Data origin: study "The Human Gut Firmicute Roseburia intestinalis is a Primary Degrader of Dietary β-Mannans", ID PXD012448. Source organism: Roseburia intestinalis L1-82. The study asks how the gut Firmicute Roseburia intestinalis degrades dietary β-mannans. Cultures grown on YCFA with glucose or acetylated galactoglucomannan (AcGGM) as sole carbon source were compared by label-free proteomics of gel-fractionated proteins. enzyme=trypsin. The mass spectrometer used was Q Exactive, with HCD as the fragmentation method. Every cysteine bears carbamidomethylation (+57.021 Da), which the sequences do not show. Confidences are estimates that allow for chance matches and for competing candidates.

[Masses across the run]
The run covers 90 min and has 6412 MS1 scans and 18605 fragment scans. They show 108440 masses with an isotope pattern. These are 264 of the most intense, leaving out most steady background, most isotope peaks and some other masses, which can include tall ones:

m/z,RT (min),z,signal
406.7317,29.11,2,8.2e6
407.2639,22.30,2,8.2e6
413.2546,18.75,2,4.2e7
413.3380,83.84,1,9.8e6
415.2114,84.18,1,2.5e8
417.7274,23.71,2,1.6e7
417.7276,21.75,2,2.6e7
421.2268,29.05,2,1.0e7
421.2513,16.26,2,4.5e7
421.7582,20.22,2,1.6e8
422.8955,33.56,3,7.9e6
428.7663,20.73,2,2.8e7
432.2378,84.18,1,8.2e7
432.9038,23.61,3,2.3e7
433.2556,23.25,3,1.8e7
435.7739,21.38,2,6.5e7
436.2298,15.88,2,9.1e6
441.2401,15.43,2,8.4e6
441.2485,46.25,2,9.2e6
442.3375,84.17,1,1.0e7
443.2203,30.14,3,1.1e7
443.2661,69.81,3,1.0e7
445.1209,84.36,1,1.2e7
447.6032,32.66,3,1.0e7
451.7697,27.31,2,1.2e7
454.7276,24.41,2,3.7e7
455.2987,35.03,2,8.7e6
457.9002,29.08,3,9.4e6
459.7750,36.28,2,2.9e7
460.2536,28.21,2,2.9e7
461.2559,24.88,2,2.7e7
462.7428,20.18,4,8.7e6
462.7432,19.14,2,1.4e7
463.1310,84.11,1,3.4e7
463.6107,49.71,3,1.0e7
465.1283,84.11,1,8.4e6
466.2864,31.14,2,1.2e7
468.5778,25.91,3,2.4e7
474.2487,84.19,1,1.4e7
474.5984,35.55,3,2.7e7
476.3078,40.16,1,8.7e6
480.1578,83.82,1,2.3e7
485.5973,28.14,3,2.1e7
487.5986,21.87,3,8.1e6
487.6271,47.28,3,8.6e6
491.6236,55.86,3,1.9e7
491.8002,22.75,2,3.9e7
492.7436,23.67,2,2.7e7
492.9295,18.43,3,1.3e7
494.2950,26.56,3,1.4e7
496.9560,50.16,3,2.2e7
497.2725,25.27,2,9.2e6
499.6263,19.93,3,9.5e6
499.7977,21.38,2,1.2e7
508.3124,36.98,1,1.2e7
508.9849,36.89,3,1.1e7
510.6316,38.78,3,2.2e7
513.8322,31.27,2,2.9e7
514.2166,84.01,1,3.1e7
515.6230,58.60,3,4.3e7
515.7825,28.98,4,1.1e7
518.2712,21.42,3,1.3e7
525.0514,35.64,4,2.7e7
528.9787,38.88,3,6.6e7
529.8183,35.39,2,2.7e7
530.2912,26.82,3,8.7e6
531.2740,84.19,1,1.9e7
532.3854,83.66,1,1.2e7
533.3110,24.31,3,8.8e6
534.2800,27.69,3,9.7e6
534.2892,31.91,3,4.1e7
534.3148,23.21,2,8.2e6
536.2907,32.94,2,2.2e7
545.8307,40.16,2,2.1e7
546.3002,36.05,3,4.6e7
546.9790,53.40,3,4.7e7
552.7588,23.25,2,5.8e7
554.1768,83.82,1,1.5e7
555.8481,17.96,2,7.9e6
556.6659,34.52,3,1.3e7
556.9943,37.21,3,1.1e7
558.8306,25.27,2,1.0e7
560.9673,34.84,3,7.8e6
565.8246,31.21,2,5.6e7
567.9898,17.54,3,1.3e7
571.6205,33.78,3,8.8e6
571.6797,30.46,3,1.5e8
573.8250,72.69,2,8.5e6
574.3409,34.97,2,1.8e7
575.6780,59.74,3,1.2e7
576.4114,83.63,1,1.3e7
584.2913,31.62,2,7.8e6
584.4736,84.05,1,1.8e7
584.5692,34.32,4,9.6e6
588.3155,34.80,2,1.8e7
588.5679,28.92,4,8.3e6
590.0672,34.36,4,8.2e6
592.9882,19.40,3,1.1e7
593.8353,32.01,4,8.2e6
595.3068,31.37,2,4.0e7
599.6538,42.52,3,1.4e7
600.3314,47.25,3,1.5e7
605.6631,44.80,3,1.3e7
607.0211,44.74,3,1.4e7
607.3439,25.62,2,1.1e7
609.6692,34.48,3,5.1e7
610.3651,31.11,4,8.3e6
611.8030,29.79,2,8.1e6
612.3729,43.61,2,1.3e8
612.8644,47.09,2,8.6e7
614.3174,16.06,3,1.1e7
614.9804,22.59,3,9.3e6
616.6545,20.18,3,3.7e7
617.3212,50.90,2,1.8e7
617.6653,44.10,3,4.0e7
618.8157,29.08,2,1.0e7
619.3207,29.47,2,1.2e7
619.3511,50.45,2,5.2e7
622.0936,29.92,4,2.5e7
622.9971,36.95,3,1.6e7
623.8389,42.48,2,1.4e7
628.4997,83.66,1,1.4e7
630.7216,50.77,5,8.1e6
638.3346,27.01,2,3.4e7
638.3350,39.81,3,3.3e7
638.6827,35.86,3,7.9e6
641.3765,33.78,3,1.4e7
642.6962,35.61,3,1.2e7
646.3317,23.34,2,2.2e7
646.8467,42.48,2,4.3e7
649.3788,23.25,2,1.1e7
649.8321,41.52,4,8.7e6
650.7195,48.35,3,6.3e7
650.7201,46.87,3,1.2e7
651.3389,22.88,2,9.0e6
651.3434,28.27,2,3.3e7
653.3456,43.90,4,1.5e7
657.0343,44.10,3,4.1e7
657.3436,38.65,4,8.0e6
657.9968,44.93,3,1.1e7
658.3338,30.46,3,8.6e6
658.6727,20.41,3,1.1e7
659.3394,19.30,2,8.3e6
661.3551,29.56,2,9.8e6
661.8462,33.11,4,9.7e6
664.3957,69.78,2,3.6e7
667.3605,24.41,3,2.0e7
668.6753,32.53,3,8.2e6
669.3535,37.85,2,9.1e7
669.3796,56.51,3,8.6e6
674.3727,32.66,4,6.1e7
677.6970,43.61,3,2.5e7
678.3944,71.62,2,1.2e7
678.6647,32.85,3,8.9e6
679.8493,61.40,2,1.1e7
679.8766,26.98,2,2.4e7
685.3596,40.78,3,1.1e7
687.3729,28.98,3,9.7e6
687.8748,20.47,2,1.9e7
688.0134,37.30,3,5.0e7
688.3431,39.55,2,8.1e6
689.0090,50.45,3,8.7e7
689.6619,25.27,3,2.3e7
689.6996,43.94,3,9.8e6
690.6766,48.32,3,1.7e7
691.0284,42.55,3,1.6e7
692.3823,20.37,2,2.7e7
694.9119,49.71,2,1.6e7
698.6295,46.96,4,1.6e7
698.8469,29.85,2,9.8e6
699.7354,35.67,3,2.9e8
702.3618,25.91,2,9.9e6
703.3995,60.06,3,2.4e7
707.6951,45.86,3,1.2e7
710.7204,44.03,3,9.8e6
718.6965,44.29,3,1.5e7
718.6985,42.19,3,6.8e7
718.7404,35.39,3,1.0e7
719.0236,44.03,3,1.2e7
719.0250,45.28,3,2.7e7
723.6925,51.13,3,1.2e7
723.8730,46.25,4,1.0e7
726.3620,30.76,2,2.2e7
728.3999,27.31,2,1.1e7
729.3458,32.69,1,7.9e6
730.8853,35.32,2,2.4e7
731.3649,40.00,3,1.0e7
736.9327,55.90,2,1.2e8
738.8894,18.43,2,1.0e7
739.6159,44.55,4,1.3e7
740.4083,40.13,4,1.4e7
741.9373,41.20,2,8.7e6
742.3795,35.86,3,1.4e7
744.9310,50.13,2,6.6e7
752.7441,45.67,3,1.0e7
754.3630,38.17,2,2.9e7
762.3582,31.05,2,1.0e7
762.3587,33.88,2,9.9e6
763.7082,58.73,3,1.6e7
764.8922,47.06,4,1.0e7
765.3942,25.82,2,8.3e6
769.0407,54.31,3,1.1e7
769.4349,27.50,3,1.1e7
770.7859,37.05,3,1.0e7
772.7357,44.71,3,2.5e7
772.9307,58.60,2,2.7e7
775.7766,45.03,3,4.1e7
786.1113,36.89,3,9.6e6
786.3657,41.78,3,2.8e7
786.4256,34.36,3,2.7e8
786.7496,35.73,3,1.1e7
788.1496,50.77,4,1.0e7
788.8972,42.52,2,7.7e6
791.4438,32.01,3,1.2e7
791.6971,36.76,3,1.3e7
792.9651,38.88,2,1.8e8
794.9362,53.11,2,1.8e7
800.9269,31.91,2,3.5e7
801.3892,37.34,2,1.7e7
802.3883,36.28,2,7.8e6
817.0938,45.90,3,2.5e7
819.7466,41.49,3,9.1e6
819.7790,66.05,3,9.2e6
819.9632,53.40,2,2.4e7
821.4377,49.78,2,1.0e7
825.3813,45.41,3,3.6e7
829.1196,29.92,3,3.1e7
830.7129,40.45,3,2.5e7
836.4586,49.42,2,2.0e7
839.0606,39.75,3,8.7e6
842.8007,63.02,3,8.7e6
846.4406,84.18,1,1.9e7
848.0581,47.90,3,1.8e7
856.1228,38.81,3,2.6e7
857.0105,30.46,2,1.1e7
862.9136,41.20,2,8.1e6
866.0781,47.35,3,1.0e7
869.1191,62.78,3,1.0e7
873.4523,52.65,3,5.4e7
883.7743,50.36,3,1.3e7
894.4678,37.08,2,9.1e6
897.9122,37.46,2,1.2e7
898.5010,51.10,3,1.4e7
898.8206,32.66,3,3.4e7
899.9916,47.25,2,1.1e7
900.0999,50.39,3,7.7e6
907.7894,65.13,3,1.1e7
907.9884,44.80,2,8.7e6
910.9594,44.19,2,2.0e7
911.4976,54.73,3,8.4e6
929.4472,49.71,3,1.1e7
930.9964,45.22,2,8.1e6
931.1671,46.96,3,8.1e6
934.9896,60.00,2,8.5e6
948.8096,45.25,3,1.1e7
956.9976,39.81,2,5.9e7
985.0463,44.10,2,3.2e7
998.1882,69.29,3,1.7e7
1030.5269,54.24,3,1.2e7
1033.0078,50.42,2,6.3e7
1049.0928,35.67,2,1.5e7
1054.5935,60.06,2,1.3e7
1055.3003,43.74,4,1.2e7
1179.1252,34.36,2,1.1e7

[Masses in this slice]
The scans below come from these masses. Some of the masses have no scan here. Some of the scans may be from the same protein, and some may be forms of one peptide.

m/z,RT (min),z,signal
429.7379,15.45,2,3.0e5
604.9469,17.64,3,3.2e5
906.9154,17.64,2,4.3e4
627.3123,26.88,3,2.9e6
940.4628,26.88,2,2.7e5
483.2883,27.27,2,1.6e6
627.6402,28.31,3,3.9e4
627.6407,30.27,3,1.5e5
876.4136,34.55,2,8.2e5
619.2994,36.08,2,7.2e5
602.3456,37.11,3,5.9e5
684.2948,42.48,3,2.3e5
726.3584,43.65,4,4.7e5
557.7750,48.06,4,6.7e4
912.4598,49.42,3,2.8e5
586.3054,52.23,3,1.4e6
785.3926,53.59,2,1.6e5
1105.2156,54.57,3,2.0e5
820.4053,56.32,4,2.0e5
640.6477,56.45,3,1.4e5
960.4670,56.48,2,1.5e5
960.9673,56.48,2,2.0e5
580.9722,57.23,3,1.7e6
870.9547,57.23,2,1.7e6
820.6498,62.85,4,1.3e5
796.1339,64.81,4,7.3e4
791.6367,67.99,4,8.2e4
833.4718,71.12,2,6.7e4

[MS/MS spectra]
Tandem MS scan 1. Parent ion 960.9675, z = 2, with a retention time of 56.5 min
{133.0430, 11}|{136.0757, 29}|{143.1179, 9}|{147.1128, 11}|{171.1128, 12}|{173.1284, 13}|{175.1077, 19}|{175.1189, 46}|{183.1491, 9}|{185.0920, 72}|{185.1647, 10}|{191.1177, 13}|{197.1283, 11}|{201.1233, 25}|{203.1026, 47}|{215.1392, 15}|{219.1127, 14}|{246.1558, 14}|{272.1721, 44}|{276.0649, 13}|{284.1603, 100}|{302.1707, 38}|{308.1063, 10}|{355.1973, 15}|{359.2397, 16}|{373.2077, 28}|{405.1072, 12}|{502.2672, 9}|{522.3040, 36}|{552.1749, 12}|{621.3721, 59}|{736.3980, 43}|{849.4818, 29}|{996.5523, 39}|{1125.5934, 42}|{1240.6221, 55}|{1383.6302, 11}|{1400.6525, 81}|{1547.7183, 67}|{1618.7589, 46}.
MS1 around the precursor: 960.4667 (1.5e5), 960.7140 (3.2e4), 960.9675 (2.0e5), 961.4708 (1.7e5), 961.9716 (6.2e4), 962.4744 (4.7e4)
Putative peptide: TTVAFCDEFIDVYLAR at M+1 [99%]
Assignments: 175.1189 y(1) | 246.1558 y(2) | 359.2397 y(3) | 522.3040 y(4) | 621.3721 y(5) | 736.3980 y(6) | 849.4818 y(7) | 996.5523 y(8) | 1125.5934 y(9) | 1240.6221 y(10) | 1400.6525 y(11) | 1547.7183 y(12) | 1618.7589 y(13) | 203.1026 b(2) | 302.1707 b(3) | 373.2077 b(4) | 1383.6302 y(11)-NH3 | 185.0920 b(2)-H2O | 284.1603 b(3)-H2O | 355.1973 b(4)-H2O | 502.2672 b(5)-H2O | 175.1077 a(2) | 143.1179 int. VA-CO | 171.1128 int. VA | 173.1284 int. TV-CO | 191.1177 int. AF-CO | 201.1233 int. TV | 219.1127 int. AF | 276.0649 int. CD | 308.1063 int. FC | 405.1072 int. CDE | 552.1749 int. FCDE | 133.0430 imm(C(cam)) | 136.0757 imm(Y)

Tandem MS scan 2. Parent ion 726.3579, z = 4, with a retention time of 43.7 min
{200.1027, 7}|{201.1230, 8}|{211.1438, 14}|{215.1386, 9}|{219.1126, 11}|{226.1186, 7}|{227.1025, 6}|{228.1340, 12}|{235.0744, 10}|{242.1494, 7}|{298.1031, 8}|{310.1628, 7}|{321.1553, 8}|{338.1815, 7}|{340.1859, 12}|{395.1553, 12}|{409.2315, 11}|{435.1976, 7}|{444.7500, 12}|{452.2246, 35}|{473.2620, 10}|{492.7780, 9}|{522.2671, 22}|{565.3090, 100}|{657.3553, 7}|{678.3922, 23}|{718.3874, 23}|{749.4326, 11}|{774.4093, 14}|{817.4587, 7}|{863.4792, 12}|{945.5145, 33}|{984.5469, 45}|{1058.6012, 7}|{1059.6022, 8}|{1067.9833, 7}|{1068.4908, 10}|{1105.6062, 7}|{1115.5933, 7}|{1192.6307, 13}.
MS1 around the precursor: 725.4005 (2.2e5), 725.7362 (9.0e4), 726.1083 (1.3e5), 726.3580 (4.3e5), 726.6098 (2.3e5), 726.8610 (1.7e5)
Putative peptide: EGEPLENKYFYTTHSELNAILNYR at M+1 [75%]; EGEPLEN[Deamidated]KYFYTTHSELNAILNYR [15%]
Assignments for the first candidate: 338.1815 y(2) | 452.2246 y(3) | 565.3090 y(4) | 678.3922 y(5) | 749.4326 y(6) | 863.4792 y(7) | 1105.6062 y(9) | 1192.6307 y(10) | 321.1553 y(2)-NH3 | 435.1976 y(3)-NH3 | 298.1031 b(3)-H2O | 395.1553 b(4)-H2O | 1067.9833 b(18)-H2O++ | 211.1438 int. PL | 227.1025 int. EP | 228.1340 int. LN | 340.1859 int. EPL | 1068.4908 b(18)-H2O++ 13C

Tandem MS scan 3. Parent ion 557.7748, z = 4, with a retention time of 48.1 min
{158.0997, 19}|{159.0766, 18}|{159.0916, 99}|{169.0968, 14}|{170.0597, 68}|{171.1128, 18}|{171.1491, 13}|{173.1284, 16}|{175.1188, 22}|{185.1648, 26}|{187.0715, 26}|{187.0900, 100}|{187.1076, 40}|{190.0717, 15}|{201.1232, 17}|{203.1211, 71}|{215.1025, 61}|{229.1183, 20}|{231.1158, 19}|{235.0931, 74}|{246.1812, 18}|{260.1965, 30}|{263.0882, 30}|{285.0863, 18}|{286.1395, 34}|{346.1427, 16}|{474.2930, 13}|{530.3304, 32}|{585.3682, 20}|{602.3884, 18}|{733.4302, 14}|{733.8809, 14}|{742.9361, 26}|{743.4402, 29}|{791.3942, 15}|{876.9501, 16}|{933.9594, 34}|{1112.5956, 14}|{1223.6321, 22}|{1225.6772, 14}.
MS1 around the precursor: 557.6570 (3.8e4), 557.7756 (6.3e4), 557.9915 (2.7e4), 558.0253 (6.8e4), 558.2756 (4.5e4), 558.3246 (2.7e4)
Putative peptide: MMVDAVDDKFDDIMKEVVK [99%]
Assignments: 246.1812 y(2) | 173.1284 y(3)++ | 474.2930 y(4) | 602.3884 y(5) | 733.4302 y(6) | 1223.6321 y(10) | 733.8809 y(12)++ | 791.3942 y(13)++ | 933.9594 y(16)++ | 263.0882 b(2) | 235.0931 a(2) | 286.1395 int. VDA | 346.1427 int. MVD

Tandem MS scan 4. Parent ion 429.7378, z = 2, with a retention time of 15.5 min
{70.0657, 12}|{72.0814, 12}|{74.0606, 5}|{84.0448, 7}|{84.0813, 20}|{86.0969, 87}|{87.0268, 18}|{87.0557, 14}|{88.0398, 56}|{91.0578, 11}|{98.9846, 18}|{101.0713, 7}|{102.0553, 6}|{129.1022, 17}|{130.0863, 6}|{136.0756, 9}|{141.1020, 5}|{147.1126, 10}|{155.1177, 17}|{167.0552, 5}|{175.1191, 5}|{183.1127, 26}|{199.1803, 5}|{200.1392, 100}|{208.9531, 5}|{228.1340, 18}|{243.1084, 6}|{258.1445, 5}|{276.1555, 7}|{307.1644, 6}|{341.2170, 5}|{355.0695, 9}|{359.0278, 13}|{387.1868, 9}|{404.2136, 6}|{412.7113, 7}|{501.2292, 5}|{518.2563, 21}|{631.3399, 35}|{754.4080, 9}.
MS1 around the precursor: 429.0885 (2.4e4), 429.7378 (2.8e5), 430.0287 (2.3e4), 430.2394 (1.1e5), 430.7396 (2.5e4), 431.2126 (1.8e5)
Putative peptide: NLLNQEK [99%]
Assignments: 147.1126 y(1) | 276.1555 y(2) | 404.2136 y(3) | 518.2563 y(4) | 631.3399 y(5) | 228.1340 b(2) | 341.2170 b(3) | 129.1022 y(1)-H2O | 130.0863 y(1)-NH3 | 258.1445 y(2)-H2O | 387.1868 y(3)-NH3 | 501.2292 y(4)-NH3 | 87.0557 a(1) | 200.1392 a(2) | 243.1084 int. NQ | 84.0448 imm(E-H2O) | 84.0813 imm(K-NH3) | 86.0969 imm(L/I) | 101.0713 imm(Q) | 102.0553 imm(E)

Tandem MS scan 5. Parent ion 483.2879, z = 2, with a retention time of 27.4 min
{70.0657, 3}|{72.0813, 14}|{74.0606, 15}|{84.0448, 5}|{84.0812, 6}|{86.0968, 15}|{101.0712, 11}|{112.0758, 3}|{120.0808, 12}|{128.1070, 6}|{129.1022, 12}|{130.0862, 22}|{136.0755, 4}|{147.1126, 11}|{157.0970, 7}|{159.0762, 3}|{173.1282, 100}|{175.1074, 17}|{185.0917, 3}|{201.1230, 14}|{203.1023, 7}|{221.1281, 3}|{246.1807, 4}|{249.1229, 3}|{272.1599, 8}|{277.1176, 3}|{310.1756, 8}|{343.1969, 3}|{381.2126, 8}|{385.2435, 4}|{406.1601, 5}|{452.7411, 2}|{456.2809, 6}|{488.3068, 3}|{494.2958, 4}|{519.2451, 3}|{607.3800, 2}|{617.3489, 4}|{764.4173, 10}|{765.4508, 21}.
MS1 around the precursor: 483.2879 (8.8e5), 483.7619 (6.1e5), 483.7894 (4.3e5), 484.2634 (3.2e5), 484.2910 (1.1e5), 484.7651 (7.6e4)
Putative peptide: TVSALLAYK [98%]
Assignments: 147.1126 y(1) | 310.1756 y(2) | 381.2126 y(3) | 494.2958 y(4) | 607.3800 y(5) | 765.4508 y(7) | 201.1230 b(2) | 129.1022 y(1)-H2O | 130.0862 y(1)-NH3 | 74.0606 a(1) | 173.1282 a(2) | 159.0762 int. SA | 272.1599 int. SAL | 385.2435 int. SALL | 72.0813 imm(V) | 84.0812 imm(K-NH3) | 86.0968 imm(L/I) | 136.0755 imm(Y)

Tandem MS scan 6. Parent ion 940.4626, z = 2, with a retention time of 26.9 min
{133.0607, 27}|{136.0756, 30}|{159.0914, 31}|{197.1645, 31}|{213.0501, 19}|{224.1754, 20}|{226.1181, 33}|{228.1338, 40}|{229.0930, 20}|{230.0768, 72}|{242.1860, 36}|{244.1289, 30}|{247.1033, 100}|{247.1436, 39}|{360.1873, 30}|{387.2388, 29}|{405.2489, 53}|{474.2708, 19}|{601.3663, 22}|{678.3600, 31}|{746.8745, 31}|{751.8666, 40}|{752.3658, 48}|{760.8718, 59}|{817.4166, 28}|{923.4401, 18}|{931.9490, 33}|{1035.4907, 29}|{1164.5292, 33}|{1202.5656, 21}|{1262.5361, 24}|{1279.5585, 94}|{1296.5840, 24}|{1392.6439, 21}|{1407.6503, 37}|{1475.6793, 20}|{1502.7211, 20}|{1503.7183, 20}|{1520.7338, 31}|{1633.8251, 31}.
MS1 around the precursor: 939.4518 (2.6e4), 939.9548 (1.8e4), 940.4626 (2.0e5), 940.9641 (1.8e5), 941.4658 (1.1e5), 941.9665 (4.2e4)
Putative peptide: KLYSWNNEEDKLINN [99%]
Assignments: 133.0607 y(1) | 247.1033 y(2) | 360.1873 y(3) | 601.3663 y(5) | 1202.5656 y(10) | 1475.6793 y(12) | 242.1860 b(2) | 405.2489 b(3) | 678.3600 b(5) | 1035.4907 b(8) | 1164.5292 b(9) | 1279.5585 b(10) | 1407.6503 b(11) | 1520.7338 b(12) | 760.8718 b(12)++ | 1633.8251 b(13) | 817.4166 b(13)++ | 229.0930 y(2)-H2O | 230.0768 y(2)-NH3 | 224.1754 b(2)-H2O | 387.2388 b(3)-H2O | 474.2708 b(4)-H2O | 1262.5361 b(10)-NH3 | 1502.7211 b(12)-H2O | 1503.7183 b(12)-NH3 | 751.8666 b(12)-H2O++ | 752.3658 b(12)-NH3++ | 931.9490 parent-NH3++ | 228.1338 int. IN | 244.1289 int. DK | 136.0756 imm(Y) | 159.0914 imm(W)

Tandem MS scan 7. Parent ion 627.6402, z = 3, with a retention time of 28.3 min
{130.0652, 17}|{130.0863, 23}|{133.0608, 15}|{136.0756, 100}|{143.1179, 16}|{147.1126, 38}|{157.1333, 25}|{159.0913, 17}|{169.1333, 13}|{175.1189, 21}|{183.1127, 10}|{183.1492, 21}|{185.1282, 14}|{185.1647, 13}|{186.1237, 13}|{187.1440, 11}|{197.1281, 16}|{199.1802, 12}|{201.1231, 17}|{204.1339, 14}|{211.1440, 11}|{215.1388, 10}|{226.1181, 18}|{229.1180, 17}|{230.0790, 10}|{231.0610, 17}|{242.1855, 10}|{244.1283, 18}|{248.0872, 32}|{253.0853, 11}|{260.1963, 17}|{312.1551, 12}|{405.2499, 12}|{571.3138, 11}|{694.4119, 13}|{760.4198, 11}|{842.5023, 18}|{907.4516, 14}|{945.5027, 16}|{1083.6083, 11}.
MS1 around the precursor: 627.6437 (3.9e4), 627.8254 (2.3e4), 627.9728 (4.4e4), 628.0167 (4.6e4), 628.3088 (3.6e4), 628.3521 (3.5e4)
Against scan 6, this peptide measures about 0.99 Da heavier. Recurring here: that scan's b(2), b(3) and y(1). Moved by the same mass: scan 6's y(2) to 248.0872.
Putative peptide: KLYSWNNEEDKLIN[Deamidated]N [65%]; something unlisted [35%]
Assignments: 133.0608 y(1) | 248.0872 y(2) | 242.1855 b(2) | 405.2499 b(3) | 230.0790 y(2)-H2O | 231.0610 y(2)-NH3 | 136.0756 imm(Y) | 159.0913 imm(W)

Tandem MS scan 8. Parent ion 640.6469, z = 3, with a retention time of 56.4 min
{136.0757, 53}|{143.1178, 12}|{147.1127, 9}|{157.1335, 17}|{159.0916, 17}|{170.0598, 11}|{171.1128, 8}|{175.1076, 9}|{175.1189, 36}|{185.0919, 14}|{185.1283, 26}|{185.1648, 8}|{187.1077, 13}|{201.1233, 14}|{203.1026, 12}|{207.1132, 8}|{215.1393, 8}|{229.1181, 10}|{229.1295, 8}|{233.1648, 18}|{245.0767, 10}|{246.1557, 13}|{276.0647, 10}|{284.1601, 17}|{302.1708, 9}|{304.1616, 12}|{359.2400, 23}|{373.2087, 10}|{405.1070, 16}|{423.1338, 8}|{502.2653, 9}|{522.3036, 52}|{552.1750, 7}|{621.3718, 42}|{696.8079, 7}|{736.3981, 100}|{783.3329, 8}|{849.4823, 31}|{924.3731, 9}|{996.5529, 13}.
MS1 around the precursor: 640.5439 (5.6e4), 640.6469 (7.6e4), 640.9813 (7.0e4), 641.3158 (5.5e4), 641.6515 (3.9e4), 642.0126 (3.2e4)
Putative peptide: TTVAFCDEFIDVYLAR [99%]
Assignments: 175.1189 y(1) | 246.1557 y(2) | 359.2400 y(3) | 522.3036 y(4) | 621.3718 y(5) | 736.3981 y(6) | 849.4823 y(7) | 996.5529 y(8) | 203.1026 b(2) | 302.1708 b(3) | 373.2087 b(4) | 924.3731 b(8) | 229.1295 y(2)-NH3 | 185.0919 b(2)-H2O | 284.1601 b(3)-H2O | 502.2653 b(5)-H2O | 175.1076 a(2) | 143.1178 int. VA-CO | 157.1335 int. LA-CO | 171.1128 int. VA | 185.1283 int. LA | 201.1233 int. TV | 229.1181 int. ID | 245.0767 int. DE | 276.0647 int. CD | 405.1070 int. CDE | 423.1338 int. FCD | 552.1750 int. FCDE | 136.0757 imm(Y)

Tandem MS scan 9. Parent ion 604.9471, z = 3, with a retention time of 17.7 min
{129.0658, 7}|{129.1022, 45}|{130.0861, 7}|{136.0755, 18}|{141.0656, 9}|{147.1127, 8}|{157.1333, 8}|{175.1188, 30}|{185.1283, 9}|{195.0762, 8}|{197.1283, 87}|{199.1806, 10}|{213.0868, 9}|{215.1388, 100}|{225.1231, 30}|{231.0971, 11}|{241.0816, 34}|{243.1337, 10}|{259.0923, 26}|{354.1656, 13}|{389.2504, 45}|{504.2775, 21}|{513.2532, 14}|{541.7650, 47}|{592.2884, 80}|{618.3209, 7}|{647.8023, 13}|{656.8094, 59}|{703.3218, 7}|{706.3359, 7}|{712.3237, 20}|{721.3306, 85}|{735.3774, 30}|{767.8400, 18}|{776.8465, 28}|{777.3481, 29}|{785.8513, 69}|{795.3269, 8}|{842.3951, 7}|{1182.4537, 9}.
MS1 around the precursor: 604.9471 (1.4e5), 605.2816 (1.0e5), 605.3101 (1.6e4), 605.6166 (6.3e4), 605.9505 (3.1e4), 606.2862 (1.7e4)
Putative peptide: ELEEETGYRSDDLTR [99%]
Assignments: 175.1188 y(1) | 389.2504 y(3) | 504.2775 y(4) | 706.3359 y(6) | 513.2532 y(8)++ | 541.7650 y(9)++ | 592.2884 y(10)++ | 656.8094 y(11)++ | 721.3306 y(12)++ | 785.8513 y(13)++ | 842.3951 y(14)++ | 243.1337 b(2) | 647.8023 y(11)-H2O++ | 712.3237 y(12)-H2O++ | 776.8465 y(13)-H2O++ | 225.1231 b(2)-H2O | 354.1656 b(3)-H2O | 215.1388 a(2) | 213.0868 int. ET-H2O | 231.0971 int. ET | 241.0816 int. EE-H2O | 259.0923 int. EE | 136.0755 imm(Y) | 777.3481 y(13)-H2O++ 13C

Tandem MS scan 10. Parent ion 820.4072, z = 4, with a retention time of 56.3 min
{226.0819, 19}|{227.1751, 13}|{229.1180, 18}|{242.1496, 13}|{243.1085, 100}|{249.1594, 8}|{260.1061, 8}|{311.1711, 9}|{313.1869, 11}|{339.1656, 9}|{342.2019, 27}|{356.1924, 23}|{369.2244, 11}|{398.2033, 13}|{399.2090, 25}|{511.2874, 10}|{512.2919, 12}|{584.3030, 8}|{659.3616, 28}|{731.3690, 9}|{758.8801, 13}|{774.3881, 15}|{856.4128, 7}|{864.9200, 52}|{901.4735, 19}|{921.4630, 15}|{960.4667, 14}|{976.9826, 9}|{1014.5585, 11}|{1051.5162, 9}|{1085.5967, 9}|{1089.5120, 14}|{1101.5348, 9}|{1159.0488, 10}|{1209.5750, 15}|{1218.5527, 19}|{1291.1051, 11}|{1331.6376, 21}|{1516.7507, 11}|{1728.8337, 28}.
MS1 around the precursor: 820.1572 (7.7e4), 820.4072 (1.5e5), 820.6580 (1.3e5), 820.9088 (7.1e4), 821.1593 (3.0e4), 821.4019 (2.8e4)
Putative peptide: NGAILDIYTDTMQLPDGKLEEWDFISHR at M+1 [99%]
Assignments: 399.2090 y(3) | 512.2919 y(4) | 659.3616 y(5) | 774.3881 y(6) | 960.4667 y(7) | 1089.5120 y(8) | 1218.5527 y(9) | 1331.6376 y(10) | 1516.7507 y(12) | 758.8801 y(12)++ | 1728.8337 y(14) | 864.9200 y(14)++ | 921.4630 y(15)++ | 1101.5348 y(18)++ | 1159.0488 y(19)++ | 1209.5750 y(20)++ | 1291.1051 y(21)++ | 243.1085 b(3) | 356.1924 b(4) | 584.3030 b(6) | 856.4128 y(14)-NH3++ | 976.9826 y(16)-NH3++ | 226.0819 b(3)-NH3 | 339.1656 b(4)-NH3 | 227.1751 int. IL | 229.1180 int. LD | 242.1496 int. QL | 260.1061 int. MQ | 342.2019 int. ILD | 398.2033 int. PDGK | 511.2874 int. PDGKL

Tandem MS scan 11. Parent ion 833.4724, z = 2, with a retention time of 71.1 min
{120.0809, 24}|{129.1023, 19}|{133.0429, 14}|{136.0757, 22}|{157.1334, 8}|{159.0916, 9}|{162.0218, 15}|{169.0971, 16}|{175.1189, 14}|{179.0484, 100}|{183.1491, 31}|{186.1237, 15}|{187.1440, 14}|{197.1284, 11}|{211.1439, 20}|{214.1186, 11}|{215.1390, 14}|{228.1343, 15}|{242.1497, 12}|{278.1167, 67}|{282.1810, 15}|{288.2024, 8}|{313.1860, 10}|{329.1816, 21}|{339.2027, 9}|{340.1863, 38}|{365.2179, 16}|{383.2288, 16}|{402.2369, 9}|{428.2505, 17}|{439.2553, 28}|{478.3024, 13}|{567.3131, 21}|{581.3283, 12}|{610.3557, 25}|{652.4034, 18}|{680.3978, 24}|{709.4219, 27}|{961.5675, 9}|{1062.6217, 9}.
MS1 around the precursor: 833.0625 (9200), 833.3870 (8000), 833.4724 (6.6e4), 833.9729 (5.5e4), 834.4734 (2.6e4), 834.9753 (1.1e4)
Putative peptide: not identified

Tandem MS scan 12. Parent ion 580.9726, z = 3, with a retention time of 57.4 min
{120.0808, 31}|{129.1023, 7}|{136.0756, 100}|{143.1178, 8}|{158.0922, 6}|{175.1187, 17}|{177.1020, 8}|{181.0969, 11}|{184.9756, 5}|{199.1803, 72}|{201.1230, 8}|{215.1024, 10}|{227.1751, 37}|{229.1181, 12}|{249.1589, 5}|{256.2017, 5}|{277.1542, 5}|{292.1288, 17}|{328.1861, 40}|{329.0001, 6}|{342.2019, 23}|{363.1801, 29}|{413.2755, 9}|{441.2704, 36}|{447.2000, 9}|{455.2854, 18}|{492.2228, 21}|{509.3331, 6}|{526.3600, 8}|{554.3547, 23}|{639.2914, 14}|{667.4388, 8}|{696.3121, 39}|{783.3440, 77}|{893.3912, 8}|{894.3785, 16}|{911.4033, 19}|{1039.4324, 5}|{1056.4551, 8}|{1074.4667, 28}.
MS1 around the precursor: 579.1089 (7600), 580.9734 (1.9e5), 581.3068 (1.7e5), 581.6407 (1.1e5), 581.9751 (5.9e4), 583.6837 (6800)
Putative peptide: LIVDLIYQSGFEGMR [99%]
Assignments: 175.1187 y(1) | 363.1801 y(3) | 492.2228 y(4) | 639.2914 y(5) | 696.3121 y(6) | 783.3440 y(7) | 911.4033 y(8) | 1074.4667 y(9) | 227.1751 b(2) | 441.2704 b(4) | 554.3547 b(5) | 667.4388 b(6) | 158.0922 y(1)-NH3 | 893.3912 y(8)-H2O | 894.3785 y(8)-NH3 | 447.2000 y(8)-H2O++ | 1056.4551 y(9)-H2O | 199.1803 a(2) | 413.2755 a(4) | 526.3600 a(5) | 201.1230 int. DL-CO | 215.1024 int. VD | 229.1181 int. DL | 249.1589 int. IY-CO | 277.1542 int. IY | 292.1288 int. YQ | 328.1861 int. IVD | 342.2019 int. DLI | 120.0808 imm(F) | 136.0756 imm(Y)

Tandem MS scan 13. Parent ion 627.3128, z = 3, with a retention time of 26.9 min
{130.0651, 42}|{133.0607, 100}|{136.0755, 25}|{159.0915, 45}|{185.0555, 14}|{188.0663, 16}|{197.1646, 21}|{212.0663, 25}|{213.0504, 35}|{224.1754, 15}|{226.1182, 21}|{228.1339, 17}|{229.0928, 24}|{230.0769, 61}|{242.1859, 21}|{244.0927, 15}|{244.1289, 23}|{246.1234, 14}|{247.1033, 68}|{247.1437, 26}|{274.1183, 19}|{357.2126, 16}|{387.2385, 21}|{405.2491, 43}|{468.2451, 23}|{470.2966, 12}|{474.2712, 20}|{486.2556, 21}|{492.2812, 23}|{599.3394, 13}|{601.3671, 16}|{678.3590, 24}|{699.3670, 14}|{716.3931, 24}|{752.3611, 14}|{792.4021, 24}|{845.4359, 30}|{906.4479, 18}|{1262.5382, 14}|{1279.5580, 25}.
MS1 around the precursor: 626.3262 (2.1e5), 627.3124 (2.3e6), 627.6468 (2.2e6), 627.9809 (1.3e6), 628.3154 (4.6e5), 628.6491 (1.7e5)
Same neutral mass as scan 6, at another charge and at about the same time. Recurring here: scan 6's b(2), b(3), b(5), b(10), y(1), y(2) and y(5).
Putative peptide: KLYSWNNEEDKLINN [99%]
Assignments: 133.0607 y(1) | 247.1033 y(2) | 601.3671 y(5) | 716.3931 y(6) | 845.4359 y(7) | 242.1859 b(2) | 405.2491 b(3) | 492.2812 b(4) | 678.3590 b(5) | 792.4021 b(6) | 906.4479 b(7) | 1279.5580 b(10) | 229.0928 y(2)-H2O | 230.0769 y(2)-NH3 | 699.3670 y(6)-NH3 | 224.1754 b(2)-H2O | 387.2385 b(3)-H2O | 474.2712 b(4)-H2O | 1262.5382 b(10)-NH3 | 752.3611 b(12)-NH3++ | 228.1339 int. IN | 244.0927 int. NE | 244.1289 int. DK | 246.1234 int. SW-CO | 274.1183 int. SW | 357.2126 int. DKL | 470.2966 int. DKLI | 486.2556 int. EDKL | 136.0755 imm(Y) | 159.0915 imm(W)

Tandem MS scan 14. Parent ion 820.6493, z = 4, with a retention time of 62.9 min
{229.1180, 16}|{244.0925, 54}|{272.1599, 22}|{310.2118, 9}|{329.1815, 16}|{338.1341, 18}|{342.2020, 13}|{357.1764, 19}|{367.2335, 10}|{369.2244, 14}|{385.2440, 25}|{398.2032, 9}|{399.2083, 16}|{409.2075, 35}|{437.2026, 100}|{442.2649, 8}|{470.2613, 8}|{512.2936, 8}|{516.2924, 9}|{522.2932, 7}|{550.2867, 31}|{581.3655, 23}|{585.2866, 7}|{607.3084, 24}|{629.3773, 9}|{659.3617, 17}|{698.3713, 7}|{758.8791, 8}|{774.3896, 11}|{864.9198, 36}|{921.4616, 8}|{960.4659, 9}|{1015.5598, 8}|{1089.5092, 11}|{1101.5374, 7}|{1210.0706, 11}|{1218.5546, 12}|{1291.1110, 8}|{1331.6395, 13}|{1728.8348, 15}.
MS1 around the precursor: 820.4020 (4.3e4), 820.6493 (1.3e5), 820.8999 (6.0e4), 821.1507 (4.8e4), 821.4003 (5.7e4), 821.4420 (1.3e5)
Putative peptide: N[Deamidated]GAILDIYTDTMQLPDGKLEEWDFISHR at M+1 [90%]
Assignments: 399.2083 y(3) | 512.2936 y(4) | 659.3617 y(5) | 774.3896 y(6) | 960.4659 y(7) | 1089.5092 y(8) | 1218.5546 y(9) | 1331.6395 y(10) | 758.8791 y(12)++ | 1728.8348 y(14) | 864.9198 y(14)++ | 921.4616 y(15)++ | 1101.5374 y(18)++ | 1291.1110 y(21)++ | 244.0925 b(3) | 357.1764 b(4) | 470.2613 b(5) | 585.2866 b(6) | 698.3713 b(7) | 329.1815 a(4) | 442.2649 a(5) | 342.2020 int. ILD | 398.2032 int. PDGK

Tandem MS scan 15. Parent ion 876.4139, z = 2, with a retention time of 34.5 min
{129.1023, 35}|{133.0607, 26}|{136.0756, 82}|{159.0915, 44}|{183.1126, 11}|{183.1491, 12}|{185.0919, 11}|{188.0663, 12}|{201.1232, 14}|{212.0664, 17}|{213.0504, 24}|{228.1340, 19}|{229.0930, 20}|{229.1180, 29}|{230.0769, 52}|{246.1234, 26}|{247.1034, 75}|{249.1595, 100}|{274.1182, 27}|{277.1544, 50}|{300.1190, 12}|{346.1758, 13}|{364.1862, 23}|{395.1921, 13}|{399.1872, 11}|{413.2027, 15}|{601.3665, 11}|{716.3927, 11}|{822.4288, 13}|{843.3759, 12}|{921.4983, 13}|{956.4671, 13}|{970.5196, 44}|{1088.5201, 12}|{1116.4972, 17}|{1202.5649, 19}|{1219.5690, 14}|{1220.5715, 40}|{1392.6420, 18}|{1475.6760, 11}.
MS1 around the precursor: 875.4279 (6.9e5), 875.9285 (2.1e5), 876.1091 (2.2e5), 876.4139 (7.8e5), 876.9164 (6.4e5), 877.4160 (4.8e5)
Relative to scan 6, the neutral mass is about 128.10 Da lighter. Shared peaks include that scan's y(1), y(2), y(5), y(10) and y(12). Moved by the same mass: scan 6's b(3) to 277.1544 (b(2) here), b(12) to 1392.6420 (b(11) here).
Putative peptide: LYSWNNEEDKLINN [99%]
Assignments: 133.0607 y(1) | 247.1034 y(2) | 601.3665 y(5) | 716.3927 y(6) | 1088.5201 y(9) | 1202.5649 y(10) | 1475.6760 y(12) | 277.1544 b(2) | 364.1862 b(3) | 1392.6420 b(11) | 229.0930 y(2)-H2O | 230.0769 y(2)-NH3 | 956.4671 y(8)-H2O | 346.1758 b(3)-H2O | 249.1595 a(2) | 228.1340 int. IN | 246.1234 int. SW-CO | 274.1182 int. SW | 136.0756 imm(Y) | 159.0915 imm(W)

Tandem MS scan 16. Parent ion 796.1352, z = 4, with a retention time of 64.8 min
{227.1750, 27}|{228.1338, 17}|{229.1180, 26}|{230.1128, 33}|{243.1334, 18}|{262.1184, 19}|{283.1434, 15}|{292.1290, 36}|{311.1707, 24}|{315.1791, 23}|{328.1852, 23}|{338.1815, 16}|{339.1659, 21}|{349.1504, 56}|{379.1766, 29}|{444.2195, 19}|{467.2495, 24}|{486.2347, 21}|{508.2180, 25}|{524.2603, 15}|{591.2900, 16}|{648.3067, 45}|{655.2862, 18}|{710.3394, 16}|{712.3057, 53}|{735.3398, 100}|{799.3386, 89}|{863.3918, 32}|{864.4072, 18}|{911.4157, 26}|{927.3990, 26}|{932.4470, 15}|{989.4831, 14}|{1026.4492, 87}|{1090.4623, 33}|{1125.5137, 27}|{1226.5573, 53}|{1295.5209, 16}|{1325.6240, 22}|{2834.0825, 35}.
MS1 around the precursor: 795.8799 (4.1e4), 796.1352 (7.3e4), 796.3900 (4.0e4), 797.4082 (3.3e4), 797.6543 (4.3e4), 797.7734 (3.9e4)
Putative peptide: NAYFECIHEMKLIVDLIYQSGFEGM[Oxidation]R at M+2 [90%]
Assignments: 379.1766 y(3) | 508.2180 y(4) | 655.2862 y(5) | 712.3057 y(6) | 799.3386 y(7) | 927.3990 y(8) | 1090.4623 y(9) | 349.1504 b(3) | 1295.5209 b(10) | 932.4470 b(15)++ | 315.1791 y(3)-CH4SO | 444.2195 y(4)-CH4SO | 591.2900 y(5)-CH4SO | 648.3067 y(6)-CH4SO | 735.3398 y(7)-CH4SO | 292.1290 int. SGF | 328.1852 int. IVD

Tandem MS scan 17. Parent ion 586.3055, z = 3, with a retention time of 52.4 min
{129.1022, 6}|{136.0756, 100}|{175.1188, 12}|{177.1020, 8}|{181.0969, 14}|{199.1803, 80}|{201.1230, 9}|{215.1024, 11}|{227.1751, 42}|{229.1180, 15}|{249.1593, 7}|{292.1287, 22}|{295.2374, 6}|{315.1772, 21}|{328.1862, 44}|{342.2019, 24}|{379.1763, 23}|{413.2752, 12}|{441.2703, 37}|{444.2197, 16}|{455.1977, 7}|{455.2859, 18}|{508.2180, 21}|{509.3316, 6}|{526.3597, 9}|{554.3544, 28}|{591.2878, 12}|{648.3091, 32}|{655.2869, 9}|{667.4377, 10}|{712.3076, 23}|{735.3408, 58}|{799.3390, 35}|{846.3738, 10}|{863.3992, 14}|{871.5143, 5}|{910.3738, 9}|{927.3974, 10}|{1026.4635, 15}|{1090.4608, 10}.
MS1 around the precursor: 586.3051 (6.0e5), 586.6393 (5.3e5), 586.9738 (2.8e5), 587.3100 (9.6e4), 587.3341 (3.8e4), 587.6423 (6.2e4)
Relative to scan 12, this peptide measures about 16.00 Da heavier. Shared peaks include scan 12's b(2), b(4), b(5), b(6) and y(1). Moved by the same mass: that scan's y(3) to 379.1763, y(4) to 508.2180, y(5) to 655.2869, y(6) to 712.3076, y(7) to 799.3390.
Putative peptide: LIVDLIYQSGFEGM[Oxidation]R [99%]
Assignments: 175.1188 y(1) | 379.1763 y(3) | 508.2180 y(4) | 655.2869 y(5) | 712.3076 y(6) | 799.3390 y(7) | 927.3974 y(8) | 1090.4608 y(9) | 227.1751 b(2) | 441.2703 b(4) | 554.3544 b(5) | 667.4377 b(6) | 315.1772 y(3)-CH4SO | 444.2197 y(4)-CH4SO | 591.2878 y(5)-CH4SO | 648.3091 y(6)-CH4SO | 735.3408 y(7)-CH4SO | 863.3992 y(8)-CH4SO | 910.3738 y(8)-NH3 | 455.1977 y(8)-H2O++ | 1026.4635 y(9)-CH4SO | 199.1803 a(2) | 413.2752 a(4) | 526.3597 a(5) | 201.1230 int. DL-CO | 215.1024 int. VD | 229.1180 int. DL | 292.1287 int. YQ | 328.1862 int. IVD | 342.2019 int. DLI | 136.0756 imm(Y)

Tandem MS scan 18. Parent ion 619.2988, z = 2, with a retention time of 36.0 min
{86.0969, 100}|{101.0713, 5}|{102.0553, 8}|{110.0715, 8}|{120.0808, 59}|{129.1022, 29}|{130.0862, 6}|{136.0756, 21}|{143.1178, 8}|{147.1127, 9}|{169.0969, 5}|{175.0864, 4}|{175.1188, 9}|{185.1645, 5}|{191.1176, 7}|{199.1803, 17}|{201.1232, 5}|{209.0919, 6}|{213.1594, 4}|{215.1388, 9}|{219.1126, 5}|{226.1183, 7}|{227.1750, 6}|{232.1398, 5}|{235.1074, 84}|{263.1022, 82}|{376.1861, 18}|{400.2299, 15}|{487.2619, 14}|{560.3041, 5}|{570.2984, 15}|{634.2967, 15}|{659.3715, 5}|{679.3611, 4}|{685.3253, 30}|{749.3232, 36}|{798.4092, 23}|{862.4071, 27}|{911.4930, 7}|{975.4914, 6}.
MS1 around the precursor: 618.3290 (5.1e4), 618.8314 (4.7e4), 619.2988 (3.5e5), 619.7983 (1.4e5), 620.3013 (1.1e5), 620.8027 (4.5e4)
Putative peptide: DFLLDM[Oxidation]SPAGR [99%]
Assignments: 175.1188 y(1) | 232.1398 y(2) | 400.2299 y(4) | 487.2619 y(5) | 634.2967 y(6) | 749.3232 y(7) | 862.4071 y(8) | 975.4914 y(9) | 263.1022 b(2) | 376.1861 b(3) | 570.2984 y(6)-CH4SO | 685.3253 y(7)-CH4SO | 798.4092 y(8)-CH4SO | 911.4930 y(9)-CH4SO | 235.1074 a(2) | 169.0969 int. PA | 199.1803 int. LL-CO | 226.1183 int. PAG | 227.1750 int. LL | 86.0969 imm(L/I) | 120.0808 imm(F)

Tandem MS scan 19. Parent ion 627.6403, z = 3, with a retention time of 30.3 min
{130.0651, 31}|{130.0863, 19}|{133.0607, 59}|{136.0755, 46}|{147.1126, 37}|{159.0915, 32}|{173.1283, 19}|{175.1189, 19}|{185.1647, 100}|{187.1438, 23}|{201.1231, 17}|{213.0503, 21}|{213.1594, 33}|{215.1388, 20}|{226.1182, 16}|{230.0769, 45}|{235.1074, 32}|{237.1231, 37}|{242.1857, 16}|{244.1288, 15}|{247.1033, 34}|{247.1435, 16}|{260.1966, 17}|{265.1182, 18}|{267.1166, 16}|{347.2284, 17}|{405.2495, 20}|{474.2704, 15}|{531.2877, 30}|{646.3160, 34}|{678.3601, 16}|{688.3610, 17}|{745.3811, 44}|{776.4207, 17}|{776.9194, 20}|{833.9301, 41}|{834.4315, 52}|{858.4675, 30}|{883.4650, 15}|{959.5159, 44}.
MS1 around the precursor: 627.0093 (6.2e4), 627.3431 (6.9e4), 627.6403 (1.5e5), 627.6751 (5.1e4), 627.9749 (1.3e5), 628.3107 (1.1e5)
Relative to scan 13, the neutral mass is about 0.98 Da heavier. The peaks in common include scan 13's b(2), b(3), b(5), y(1) and y(2).
Putative peptide: KLYSWNN[Deamidated]EEDKLINN [50%]; KLYSWN[Deamidated]NEEDKLINN [25%]; something unlisted [25%]
Assignments for the first candidate: 133.0607 y(1) | 247.1033 y(2) | 242.1857 b(2) | 405.2495 b(3) | 678.3601 b(5) | 230.0769 y(2)-NH3 | 474.2704 b(4)-H2O | 136.0755 imm(Y) | 159.0915 imm(W)

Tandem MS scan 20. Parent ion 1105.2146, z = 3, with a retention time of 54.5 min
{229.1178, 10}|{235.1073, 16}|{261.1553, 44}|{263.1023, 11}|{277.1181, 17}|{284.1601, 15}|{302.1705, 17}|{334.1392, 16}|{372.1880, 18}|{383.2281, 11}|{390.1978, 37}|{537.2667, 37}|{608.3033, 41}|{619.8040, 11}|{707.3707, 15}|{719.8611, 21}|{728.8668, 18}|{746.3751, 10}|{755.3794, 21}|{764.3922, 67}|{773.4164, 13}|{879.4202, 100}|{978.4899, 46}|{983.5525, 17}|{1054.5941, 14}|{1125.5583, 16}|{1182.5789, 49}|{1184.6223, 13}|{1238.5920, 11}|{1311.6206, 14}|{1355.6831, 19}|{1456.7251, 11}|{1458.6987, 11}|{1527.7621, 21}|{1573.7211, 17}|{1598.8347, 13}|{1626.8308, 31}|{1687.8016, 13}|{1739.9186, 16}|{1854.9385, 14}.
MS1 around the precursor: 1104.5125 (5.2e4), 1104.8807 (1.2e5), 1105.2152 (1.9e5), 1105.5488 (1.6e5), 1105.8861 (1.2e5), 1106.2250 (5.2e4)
Putative peptide: no peptide assigned

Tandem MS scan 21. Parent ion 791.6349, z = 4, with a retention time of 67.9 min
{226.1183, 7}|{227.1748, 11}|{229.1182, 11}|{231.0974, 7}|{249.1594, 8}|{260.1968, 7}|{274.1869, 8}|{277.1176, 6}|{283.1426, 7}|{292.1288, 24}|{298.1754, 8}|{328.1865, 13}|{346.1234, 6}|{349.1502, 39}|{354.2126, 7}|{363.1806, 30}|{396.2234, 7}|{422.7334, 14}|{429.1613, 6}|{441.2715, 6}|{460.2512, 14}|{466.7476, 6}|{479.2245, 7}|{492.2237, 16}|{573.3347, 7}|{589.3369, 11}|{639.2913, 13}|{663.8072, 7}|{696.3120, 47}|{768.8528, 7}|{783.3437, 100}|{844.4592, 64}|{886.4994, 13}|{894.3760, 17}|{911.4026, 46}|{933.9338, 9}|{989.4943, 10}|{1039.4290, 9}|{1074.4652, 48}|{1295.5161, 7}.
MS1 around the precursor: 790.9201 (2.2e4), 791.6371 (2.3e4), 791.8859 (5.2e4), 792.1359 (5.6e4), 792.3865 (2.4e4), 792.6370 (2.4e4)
Relative to scan 12, the neutral mass is about 1422.61 Da heavier. The peaks in common include scan 12's y(3), y(4), y(5), y(6), y(7), y(8) and y(9).
Putative peptide: NAYFECIHEMKLIVDLIYQSGFEGMR [90%]
Assignments: 363.1806 y(3) | 492.2237 y(4) | 639.2913 y(5) | 696.3120 y(6) | 783.3437 y(7) | 911.4026 y(8) | 1074.4652 y(9) | 349.1502 b(3) | 1295.5161 b(10) | 768.8528 b(12)++ | 894.3760 y(8)-NH3 | 227.1748 int. LI | 229.1182 int. DL | 277.1176 int. FE | 292.1288 int. YQ | 328.1865 int. IVD | 441.2715 int. LIVD

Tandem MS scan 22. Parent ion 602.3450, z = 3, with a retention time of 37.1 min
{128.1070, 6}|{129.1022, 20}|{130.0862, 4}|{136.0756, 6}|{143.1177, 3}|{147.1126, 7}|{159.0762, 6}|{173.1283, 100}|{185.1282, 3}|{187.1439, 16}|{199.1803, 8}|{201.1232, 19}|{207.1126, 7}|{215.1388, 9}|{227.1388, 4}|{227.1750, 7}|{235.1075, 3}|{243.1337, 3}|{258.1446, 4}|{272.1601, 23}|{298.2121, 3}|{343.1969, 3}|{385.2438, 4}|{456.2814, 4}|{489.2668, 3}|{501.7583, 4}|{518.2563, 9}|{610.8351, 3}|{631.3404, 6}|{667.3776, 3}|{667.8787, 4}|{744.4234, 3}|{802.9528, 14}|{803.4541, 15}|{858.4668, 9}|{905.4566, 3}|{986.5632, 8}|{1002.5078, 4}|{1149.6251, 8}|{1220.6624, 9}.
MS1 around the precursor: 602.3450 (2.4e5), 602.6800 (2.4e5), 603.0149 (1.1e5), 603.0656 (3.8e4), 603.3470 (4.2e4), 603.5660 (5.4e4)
Against scan 5, the neutral mass is about 839.45 Da heavier. Shared peaks include scan 5's b(2) and y(1). Moved by the same mass: scan 5's y(2) to 1149.6251 (y(9) here), y(3) to 1220.6624 (y(10) here).
Putative peptide: TVSALLAYKNLLNQEK [98%]
Assignments: 147.1126 y(1) | 518.2563 y(4) | 631.3404 y(5) | 744.4234 y(6) | 858.4668 y(7) | 986.5632 y(8) | 1149.6251 y(9) | 1220.6624 y(10) | 610.8351 y(10)++ | 667.3776 y(11)++ | 802.9528 y(14)++ | 201.1232 b(2) | 129.1022 y(1)-H2O | 130.0862 y(1)-NH3 | 258.1446 y(2)-H2O | 173.1283 a(2) | 159.0762 int. SA | 185.1282 int. AL | 199.1803 int. LL-CO | 207.1126 int. AY-CO | 227.1750 int. LL | 235.1075 int. AY | 272.1601 int. SAL | 298.2121 int. ALL | 385.2438 int. SALL | 136.0756 imm(Y) | 667.8787 y(11)++ 13C | 803.4541 y(14)++ 13C

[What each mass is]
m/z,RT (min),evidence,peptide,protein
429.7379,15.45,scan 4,NLLNQEK,"Hydrolase, NUDIX family (C7GCA6)"
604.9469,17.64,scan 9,ELEEETGYRSDDLTR,"Hydrolase, NUDIX family (C7GCA6)"
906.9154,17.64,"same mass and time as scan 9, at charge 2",ELEEETGYRSDDLTR,"Hydrolase, NUDIX family (C7GCA6)"
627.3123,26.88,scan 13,KLYSWNNEEDKLINN,ilvC
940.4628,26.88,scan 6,KLYSWNNEEDKLINN,ilvC
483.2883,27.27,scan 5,TVSALLAYK,"Hydrolase, NUDIX family (C7GCA6)"
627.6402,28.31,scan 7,KLYSWNNEEDKLIN[Deamidated]N (uncertain),"ilvC, if the peptide is right"
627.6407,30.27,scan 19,KLYSWNN[Deamidated]EEDKLINN (uncertain),"ilvC, if the peptide is right"
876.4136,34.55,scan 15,LYSWNNEEDKLINN,ilvC
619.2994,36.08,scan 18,DFLLDM[Oxidation]SPAGR,ilvC
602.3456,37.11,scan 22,TVSALLAYKNLLNQEK,"Hydrolase, NUDIX family (C7GCA6)"
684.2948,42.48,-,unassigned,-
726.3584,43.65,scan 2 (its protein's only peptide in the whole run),EGEPLENKYFYTTHSELNAILNYR at M+1 (uncertain),Cytidine and deoxycytidylate deaminase zinc-binding region (C7G5G9) (rests on one peptide)
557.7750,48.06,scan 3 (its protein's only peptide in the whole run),MMVDAVDDKFDDIMKEVVK,Heavy metal-associated domain protein (C7GFJ4) (rests on one peptide)
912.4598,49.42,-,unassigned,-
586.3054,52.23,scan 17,LIVDLIYQSGFEGM[Oxidation]R,ilvC
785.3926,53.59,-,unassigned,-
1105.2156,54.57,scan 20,unassigned,-
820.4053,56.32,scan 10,NGAILDIYTDTMQLPDGKLEEWDFISHR at M+1,"Hydrolase, NUDIX family (C7GCA6)"
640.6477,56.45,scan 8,TTVAFCDEFIDVYLAR,"Hydrolase, NUDIX family (C7GCA6)"
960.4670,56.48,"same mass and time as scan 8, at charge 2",TTVAFCDEFIDVYLAR,"Hydrolase, NUDIX family (C7GCA6)"
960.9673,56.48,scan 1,TTVAFCDEFIDVYLAR at M+1,"Hydrolase, NUDIX family (C7GCA6)"
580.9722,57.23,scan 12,LIVDLIYQSGFEGMR,ilvC
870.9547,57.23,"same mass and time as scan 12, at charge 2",LIVDLIYQSGFEGMR,ilvC
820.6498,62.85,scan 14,N[Deamidated]GAILDIYTDTMQLPDGKLEEWDFISHR at M+1,"Hydrolase, NUDIX family (C7GCA6)"
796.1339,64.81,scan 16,NAYFECIHEMKLIVDLIYQSGFEGM[Oxidation]R at M+2,ilvC
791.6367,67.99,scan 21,NAYFECIHEMKLIVDLIYQSGFEGMR,ilvC
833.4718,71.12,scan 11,unassigned,-

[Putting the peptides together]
- Scans 1, 4, 5, 8, 9, 10, 14 and 22: 6 peptides of Hydrolase, NUDIX family (ROSINTL182_07541, C7GCA6). These scans cover residues 45-72, 123-137, 143-158 and 197-212 of its 214 residues.
- Scans 6, 12, 13, 15, 16, 17, 18 and 21: 5 peptides of Ketol-acid reductoisomerase (NADP(+)) (ilvC, C7GFH3). These scans cover residues 224-249, 291-301 and 326-340 of its 340 residues. Scans 7 and 19 may belong here too.